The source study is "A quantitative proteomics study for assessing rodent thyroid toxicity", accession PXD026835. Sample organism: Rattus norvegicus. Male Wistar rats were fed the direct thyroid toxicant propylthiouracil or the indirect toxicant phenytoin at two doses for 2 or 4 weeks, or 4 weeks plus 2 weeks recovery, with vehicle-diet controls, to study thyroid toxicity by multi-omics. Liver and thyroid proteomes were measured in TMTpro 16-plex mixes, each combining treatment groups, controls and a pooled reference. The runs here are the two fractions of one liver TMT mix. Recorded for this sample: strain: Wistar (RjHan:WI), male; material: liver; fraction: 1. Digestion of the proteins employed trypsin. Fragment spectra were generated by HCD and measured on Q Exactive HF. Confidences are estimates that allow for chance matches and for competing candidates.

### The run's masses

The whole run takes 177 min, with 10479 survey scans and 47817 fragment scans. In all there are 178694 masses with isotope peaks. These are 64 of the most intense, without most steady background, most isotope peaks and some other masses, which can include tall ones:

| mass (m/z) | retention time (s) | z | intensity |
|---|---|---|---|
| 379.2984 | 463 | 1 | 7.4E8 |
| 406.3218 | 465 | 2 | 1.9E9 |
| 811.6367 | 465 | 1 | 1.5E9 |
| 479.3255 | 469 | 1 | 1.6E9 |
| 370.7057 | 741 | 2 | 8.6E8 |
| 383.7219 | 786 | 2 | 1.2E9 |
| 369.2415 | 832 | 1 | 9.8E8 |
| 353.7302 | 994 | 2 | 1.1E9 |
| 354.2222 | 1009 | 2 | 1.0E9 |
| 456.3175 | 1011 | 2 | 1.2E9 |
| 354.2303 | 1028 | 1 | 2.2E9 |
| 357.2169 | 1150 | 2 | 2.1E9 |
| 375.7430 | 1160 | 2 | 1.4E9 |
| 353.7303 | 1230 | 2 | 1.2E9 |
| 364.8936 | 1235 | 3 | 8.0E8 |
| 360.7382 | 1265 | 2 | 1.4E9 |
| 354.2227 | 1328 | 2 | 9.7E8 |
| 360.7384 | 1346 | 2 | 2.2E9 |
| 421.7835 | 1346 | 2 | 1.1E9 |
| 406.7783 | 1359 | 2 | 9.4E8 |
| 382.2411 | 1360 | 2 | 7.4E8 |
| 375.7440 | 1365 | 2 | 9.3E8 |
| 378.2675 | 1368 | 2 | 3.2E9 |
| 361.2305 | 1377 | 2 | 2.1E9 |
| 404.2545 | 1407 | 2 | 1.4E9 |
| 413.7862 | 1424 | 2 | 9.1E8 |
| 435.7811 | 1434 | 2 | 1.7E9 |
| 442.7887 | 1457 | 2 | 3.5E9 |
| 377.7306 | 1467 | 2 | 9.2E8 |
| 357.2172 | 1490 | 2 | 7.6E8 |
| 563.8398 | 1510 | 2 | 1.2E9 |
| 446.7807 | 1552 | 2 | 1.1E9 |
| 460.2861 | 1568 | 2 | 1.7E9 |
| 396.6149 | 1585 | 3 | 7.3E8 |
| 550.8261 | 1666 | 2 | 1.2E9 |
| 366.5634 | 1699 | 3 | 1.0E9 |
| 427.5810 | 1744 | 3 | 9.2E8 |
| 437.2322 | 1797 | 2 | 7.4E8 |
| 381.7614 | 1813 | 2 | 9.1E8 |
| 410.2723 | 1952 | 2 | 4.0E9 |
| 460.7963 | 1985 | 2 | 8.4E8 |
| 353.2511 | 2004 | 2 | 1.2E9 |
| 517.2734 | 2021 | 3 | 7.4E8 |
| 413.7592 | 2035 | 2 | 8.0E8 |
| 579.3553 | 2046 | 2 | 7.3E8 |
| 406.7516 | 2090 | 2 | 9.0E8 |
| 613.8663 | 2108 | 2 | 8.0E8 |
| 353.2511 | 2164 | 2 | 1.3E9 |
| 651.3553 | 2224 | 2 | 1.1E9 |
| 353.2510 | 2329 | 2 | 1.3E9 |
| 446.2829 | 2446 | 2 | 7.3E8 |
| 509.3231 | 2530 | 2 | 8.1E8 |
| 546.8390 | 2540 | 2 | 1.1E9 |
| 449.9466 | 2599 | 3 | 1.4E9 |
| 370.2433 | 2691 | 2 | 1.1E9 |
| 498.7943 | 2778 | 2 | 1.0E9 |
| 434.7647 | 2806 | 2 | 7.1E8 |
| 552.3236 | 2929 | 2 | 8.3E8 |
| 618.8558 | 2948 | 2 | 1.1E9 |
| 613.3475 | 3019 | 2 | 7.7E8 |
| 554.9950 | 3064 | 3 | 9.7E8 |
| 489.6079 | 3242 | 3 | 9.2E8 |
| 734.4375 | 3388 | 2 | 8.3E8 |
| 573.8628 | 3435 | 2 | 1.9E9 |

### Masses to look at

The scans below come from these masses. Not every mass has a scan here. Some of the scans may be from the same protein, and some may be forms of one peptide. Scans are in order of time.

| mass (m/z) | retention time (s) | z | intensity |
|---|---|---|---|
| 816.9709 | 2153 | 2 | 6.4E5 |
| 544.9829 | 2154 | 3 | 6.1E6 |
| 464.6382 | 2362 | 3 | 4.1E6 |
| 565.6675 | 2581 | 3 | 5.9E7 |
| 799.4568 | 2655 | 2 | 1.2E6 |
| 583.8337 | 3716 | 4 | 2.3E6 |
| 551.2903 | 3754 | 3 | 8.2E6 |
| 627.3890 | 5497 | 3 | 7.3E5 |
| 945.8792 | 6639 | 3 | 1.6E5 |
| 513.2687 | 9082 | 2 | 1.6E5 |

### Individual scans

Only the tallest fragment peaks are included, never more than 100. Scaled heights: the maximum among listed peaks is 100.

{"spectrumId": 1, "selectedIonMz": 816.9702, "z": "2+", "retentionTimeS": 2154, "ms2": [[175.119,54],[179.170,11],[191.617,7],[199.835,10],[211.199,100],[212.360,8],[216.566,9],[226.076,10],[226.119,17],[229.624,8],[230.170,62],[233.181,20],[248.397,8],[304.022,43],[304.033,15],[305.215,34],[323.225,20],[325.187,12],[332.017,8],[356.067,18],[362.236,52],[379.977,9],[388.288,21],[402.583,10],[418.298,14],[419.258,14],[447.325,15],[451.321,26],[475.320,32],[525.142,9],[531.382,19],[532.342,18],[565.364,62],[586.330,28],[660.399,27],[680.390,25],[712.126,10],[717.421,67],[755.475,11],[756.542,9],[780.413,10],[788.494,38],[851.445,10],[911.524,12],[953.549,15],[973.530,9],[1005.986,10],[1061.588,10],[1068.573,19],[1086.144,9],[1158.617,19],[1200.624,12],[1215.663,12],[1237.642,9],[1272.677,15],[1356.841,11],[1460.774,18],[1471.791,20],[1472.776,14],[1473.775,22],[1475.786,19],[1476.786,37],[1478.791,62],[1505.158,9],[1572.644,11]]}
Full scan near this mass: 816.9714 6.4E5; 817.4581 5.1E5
Candidate sequences:
1) [+304.2071]-GLGQGVHDNK[+304.2071] - secure, 99%
From: Alpha-mannosidase 2 (Man2a1, P28494)
Annotated peaks: 305.215 whole tag, 362.236 b1, 447.325 a2, 451.321 y1, 475.320 b2, 532.342 b3, 565.364 y2, 660.399 b4, 680.390 y3, 717.421 b5, 953.549 b7, 973.530 y6, 1068.573 b8, 1158.617 y8

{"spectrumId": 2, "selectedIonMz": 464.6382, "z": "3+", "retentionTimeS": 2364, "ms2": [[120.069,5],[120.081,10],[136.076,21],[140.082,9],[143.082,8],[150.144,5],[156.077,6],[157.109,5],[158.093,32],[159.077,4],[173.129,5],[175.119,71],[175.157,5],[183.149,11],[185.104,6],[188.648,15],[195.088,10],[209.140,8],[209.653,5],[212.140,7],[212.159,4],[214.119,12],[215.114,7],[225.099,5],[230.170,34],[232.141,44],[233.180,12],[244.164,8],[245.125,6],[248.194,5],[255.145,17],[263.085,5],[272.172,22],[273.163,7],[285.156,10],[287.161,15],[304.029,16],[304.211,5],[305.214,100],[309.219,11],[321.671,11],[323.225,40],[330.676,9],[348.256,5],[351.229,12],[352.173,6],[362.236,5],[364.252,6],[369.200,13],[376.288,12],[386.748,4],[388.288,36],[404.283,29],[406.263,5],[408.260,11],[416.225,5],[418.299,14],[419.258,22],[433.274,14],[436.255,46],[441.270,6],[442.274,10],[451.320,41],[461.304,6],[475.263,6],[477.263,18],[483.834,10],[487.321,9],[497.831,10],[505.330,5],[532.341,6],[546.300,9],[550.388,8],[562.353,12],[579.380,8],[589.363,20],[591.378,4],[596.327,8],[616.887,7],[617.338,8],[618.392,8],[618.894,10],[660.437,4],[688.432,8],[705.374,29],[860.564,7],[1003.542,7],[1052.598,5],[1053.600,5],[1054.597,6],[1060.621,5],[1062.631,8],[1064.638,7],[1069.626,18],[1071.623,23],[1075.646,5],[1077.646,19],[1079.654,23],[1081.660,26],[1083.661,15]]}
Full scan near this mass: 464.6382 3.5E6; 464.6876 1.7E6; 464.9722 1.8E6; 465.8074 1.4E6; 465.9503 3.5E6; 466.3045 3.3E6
Candidate sequences:
1) [+304.2071]-NLGVK[+304.2071]PR - secure, 99%
From: Alpha-mannosidase 2 (Man2a1, P28494)
Annotated peaks: 157.109 y1-H2O, 158.093 y1-NH3, 175.119 y1, 255.145 y2-NH3, 272.172 y2, 305.214 whole tag, 419.258 b1, 532.341 b2, 589.363 b3, 660.437 a4, 688.432 b4, 860.564 y5

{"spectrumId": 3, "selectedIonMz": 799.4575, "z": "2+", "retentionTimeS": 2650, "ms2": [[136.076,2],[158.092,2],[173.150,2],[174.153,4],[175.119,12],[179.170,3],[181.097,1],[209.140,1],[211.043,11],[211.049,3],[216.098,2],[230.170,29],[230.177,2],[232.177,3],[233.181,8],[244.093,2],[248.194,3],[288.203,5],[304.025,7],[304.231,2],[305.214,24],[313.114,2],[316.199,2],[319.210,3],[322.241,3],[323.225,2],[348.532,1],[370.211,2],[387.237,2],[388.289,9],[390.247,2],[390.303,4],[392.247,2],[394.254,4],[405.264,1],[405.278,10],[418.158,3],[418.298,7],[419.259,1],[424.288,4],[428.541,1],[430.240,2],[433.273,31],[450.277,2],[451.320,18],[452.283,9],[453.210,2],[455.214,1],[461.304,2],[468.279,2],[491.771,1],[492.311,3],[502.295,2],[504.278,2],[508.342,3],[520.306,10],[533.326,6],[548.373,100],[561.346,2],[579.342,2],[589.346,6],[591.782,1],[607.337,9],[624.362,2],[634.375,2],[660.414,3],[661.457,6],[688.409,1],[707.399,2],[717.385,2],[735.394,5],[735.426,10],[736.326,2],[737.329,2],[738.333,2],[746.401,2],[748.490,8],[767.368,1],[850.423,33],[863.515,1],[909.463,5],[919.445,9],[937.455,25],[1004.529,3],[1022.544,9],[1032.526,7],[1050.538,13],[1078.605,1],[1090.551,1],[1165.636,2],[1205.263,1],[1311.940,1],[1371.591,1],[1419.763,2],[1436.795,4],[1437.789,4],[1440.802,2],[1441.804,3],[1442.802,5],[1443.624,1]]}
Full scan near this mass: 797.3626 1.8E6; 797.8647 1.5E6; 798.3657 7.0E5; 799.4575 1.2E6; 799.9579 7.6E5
Candidate sequences:
1) [+304.2071]-QSSQDSLPK[+304.2071] - secure, 99%
From: Alpha-mannosidase 2 (Man2a1, P28494)
Annotated peaks: 216.098 internal SQ, 244.093 internal QD, 305.214 whole tag, 405.278 a1, 418.158 internal SSQD, 433.273 b1, 451.320 y1, 492.311 a2, 502.295 b2-H2O, 520.306 b2, 548.373 y2, 579.342 a3, 607.337 b3, 661.457 y3, 707.399 a4, 717.385 b4-H2O, 735.394 b4, 748.490 y4, 850.423 b5, 863.515 y5, 909.463 a6, 919.445 b6-H2O, 937.455 b6, 1022.544 a7, 1032.526 b7-H2O, 1050.538 b7, 1078.605 y7, 1165.636 y8

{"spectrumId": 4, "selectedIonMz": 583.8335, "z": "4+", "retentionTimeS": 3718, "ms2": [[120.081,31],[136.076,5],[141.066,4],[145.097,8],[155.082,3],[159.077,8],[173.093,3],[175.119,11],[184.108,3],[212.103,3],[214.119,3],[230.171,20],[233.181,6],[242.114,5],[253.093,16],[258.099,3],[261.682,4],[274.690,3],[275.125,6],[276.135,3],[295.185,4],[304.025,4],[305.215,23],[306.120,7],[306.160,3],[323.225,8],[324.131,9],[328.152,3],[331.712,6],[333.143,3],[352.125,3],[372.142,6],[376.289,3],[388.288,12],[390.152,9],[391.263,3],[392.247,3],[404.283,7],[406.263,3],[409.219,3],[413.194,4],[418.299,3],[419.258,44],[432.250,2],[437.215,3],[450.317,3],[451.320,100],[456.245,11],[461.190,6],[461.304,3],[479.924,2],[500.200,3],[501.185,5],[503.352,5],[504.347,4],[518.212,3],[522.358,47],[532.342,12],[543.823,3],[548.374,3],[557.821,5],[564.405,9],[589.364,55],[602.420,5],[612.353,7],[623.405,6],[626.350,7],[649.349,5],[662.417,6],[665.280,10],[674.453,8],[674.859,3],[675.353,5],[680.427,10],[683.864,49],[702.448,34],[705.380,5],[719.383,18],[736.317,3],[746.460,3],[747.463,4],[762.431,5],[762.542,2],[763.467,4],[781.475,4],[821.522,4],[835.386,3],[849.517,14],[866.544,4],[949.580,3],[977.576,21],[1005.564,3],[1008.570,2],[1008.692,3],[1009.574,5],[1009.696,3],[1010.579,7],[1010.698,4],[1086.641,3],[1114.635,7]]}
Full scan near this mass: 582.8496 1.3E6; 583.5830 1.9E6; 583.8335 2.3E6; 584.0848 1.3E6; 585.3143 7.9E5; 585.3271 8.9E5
Candidate sequences:
1) [+304.2071]-NLGLFQHHDAITGTAK[+304.2071] picked at isotope +1 - secure, 99%
From: Alpha-mannosidase 2 (Man2a1, P28494)
Annotated peaks: 120.081 immonium F, 141.066 internal TG-H2O, 145.097 internal TA-CO, 155.082 internal TA-H2O, 159.077 internal TG, 173.093 internal TA, 253.093 internal HD, 261.682 y2²⁺, 275.125 internal HH, 276.135 internal FQ, 305.215 whole tag, 324.131 internal HDA, 331.712 y4-H2O²⁺, 390.152 internal HHD, 391.263 a1, 413.194 internal FQH, 419.258 b1, 437.215 internal HDAI, 451.320 y1, 456.245 b9³⁺, 461.190 internal HHDA, 479.924 b10³⁺, 504.347 a2, 518.212 internal QHHD, 522.358 y2, 532.342 b2, 557.821 b7²⁺, 589.364 b3, 623.405 y3, 626.350 b8²⁺, 662.417 y4-H2O, 674.453 a4, 674.859 b9-H2O²⁺, 675.353 b9-NH3²⁺, 680.427 y4, 683.864 b9²⁺, 702.448 b4, 719.383 b10²⁺, 763.467 y5-H2O, 781.475 y5, 821.522 a5, 849.517 b5, 949.580 a6, 977.576 b6, 1086.641 a7, 1114.635 b7

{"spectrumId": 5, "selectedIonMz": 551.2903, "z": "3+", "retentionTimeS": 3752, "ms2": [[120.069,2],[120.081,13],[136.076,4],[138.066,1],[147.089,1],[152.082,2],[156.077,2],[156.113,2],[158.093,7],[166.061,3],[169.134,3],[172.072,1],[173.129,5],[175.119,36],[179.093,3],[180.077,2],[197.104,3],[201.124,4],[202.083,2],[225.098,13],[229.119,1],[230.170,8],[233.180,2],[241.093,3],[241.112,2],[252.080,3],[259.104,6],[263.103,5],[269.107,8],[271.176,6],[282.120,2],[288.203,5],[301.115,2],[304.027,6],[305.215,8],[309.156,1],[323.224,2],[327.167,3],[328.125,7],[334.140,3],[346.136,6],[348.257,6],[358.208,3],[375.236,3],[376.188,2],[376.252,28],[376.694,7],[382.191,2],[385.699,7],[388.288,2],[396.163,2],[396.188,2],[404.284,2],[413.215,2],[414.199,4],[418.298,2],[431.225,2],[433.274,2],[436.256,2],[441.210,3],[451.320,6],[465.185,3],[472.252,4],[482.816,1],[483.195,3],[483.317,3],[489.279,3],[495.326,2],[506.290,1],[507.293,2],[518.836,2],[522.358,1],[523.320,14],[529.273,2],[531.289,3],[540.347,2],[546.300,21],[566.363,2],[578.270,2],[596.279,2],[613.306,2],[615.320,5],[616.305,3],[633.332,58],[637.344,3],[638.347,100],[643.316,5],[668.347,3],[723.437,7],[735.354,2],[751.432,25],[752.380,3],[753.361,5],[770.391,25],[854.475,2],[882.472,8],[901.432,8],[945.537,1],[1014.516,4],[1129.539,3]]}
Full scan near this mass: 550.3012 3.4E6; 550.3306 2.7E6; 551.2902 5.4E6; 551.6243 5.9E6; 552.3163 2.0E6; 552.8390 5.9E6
Candidate sequences:
1) [+304.2071]-AFDLMHSGNSIR - secure, 99%
From: Alcohol dehydrogenase class-3 (Adh5, P12711)
Annotated peaks: 120.081 immonium F, 158.093 y1-NH3, 172.072 internal GN, 173.129 internal SI-CO, 175.119 y1, 197.104 internal HS-CO, 201.124 internal SI, 202.083 internal NS, 225.098 internal HS, 229.119 internal DL, 241.093 internal SGN-H2O, 241.112 internal MH-CO, 259.104 internal SGN, 263.103 internal FD, 269.107 internal MH, 271.176 y2-NH3, 282.120 internal HSG, 288.203 y2, 305.215 whole tag, 346.136 internal SGNS, 348.257 a1, 358.208 y3-NH3, 375.236 y3, 376.188 internal FDL, 376.252 b1, 376.694 y7-H2O²⁺, 382.191 internal LMH, 385.699 y7²⁺, 396.163 internal HSGN, 472.252 y4-NH3, 489.279 y4, 495.326 a2, 523.320 b2, 529.273 y5-NH3, 546.300 y5, 615.320 y6-H2O, 616.305 y6-NH3, 633.332 y6, 638.347 b3, 723.437 a4, 751.432 b4, 752.380 y7-H2O, 753.361 y7-NH3, 770.391 y7, 854.475 a5, 882.472 b5, 901.432 y8, 1014.516 y9, 1129.539 y10

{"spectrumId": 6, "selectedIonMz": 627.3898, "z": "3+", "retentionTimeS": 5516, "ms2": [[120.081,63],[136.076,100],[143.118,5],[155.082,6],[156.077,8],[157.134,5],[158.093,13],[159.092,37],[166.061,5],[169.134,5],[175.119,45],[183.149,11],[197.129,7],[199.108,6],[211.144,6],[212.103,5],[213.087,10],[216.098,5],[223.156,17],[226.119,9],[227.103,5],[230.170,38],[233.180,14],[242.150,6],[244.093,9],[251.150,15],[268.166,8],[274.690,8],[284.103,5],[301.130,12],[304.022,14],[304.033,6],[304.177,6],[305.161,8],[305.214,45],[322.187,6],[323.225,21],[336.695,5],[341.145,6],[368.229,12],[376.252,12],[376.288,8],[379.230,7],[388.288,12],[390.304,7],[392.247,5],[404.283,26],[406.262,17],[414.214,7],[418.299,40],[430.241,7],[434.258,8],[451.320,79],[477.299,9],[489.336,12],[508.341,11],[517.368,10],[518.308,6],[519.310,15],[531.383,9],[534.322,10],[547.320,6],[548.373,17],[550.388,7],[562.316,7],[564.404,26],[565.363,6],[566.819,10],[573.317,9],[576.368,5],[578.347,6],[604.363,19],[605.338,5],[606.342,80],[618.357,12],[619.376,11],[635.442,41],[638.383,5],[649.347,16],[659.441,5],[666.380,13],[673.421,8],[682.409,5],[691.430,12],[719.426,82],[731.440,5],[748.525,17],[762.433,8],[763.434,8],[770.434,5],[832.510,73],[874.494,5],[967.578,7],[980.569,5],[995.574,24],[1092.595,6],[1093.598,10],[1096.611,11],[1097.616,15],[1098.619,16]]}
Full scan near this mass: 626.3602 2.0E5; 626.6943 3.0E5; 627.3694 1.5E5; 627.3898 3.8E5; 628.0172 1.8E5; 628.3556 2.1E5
Candidate sequences:
1) [+304.2071]-TAEILYHLALK[+304.2071] - secure, 99%
From: Alpha-mannosidase 2 (Man2a1, P28494)
Annotated peaks: 136.076 immonium Y, 305.214 whole tag, 322.187 internal HLA, 406.262 b1, 414.214 internal LYH, 451.320 y1, 477.299 b2, 564.404 y2, 566.819 b7²⁺, 578.347 a3, 606.342 b3, 635.442 y3, 691.430 a4, 719.426 b4, 748.525 y4, 832.510 b5, 967.578 a6, 995.574 b6

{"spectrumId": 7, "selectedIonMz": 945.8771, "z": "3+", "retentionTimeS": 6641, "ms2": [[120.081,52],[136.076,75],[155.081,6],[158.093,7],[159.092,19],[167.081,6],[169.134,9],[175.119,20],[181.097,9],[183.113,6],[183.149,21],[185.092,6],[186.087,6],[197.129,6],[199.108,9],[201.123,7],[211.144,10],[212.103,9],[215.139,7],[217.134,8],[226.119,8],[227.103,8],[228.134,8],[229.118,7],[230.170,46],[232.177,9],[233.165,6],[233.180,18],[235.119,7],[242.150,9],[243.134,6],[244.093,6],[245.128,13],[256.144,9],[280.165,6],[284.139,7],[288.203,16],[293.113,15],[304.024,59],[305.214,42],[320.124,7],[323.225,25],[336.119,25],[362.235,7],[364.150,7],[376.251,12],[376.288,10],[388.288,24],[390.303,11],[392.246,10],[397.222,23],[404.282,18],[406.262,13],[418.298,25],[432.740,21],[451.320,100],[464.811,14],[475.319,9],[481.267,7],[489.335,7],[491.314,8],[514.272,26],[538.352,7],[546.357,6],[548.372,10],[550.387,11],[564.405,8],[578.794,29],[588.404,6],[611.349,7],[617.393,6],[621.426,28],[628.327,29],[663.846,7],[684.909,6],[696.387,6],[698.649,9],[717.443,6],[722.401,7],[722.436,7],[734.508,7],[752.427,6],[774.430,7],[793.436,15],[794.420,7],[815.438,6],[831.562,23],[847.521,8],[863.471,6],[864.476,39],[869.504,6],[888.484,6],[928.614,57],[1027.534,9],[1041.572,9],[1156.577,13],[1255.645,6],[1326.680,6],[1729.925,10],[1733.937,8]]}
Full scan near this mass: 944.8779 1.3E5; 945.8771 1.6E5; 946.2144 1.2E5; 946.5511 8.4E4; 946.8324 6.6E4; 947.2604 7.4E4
Candidate sequences:
1) [+304.2071]-TTSQAAYEVAFLAHLPPLGLK[+304.2071] - secure, 99%
From: Alpha-mannosidase 2 (Man2a1, P28494)
Annotated peaks: 120.081 immonium F, 136.076 immonium Y, 305.214 whole tag, 364.150 internal AYE, 406.262 b1, 451.320 y1, 464.811 y6²⁺, 564.405 y2, 621.426 y3, 722.401 b4, 734.508 y4, 793.436 b5, 831.562 y5, 864.476 b6, 928.614 y6, 1027.534 b7, 1156.577 b8, 1255.645 b9, 1326.680 b10

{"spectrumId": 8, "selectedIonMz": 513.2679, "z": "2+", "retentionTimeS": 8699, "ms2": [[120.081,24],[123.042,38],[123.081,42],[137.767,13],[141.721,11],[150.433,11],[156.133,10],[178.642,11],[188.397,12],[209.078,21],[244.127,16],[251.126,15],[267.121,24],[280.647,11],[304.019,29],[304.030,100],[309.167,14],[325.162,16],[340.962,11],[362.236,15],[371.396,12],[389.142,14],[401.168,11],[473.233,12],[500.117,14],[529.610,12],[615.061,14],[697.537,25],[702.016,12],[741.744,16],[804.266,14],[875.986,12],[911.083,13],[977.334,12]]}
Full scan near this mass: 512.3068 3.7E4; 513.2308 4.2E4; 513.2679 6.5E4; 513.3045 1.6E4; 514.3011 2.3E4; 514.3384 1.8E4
Candidate sequences: not identified

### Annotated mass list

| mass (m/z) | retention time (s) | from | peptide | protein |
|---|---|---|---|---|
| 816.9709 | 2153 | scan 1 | [+304.2071]-GLGQGVHDNK[+304.2071] | Man2a1 |
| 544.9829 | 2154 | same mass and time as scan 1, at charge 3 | [+304.2071]-GLGQGVHDNK[+304.2071] | Man2a1 |
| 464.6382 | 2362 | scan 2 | [+304.2071]-NLGVK[+304.2071]PR | Man2a1 |
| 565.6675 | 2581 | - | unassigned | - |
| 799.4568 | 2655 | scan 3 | [+304.2071]-QSSQDSLPK[+304.2071] | Man2a1 |
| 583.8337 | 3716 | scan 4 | [+304.2071]-NLGLFQHHDAITGTAK[+304.2071] picked at isotope +1 | Man2a1 |
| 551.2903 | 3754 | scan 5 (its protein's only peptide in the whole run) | [+304.2071]-AFDLMHSGNSIR | Adh5 (rests on one peptide) |
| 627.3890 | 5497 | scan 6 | [+304.2071]-TAEILYHLALK[+304.2071] | Man2a1 |
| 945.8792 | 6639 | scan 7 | [+304.2071]-TTSQAAYEVAFLAHLPPLGLK[+304.2071] | Man2a1 |
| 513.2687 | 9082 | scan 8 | unassigned | - |

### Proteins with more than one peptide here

- Scans 1, 2, 3, 4, 6 and 7: 6 peptides of Alpha-mannosidase 2 (Man2a1, P28494). These scans cover residues 276-282, 526-536, 561-576, 628-636, 696-716 and 966-975 of its 1148 residues.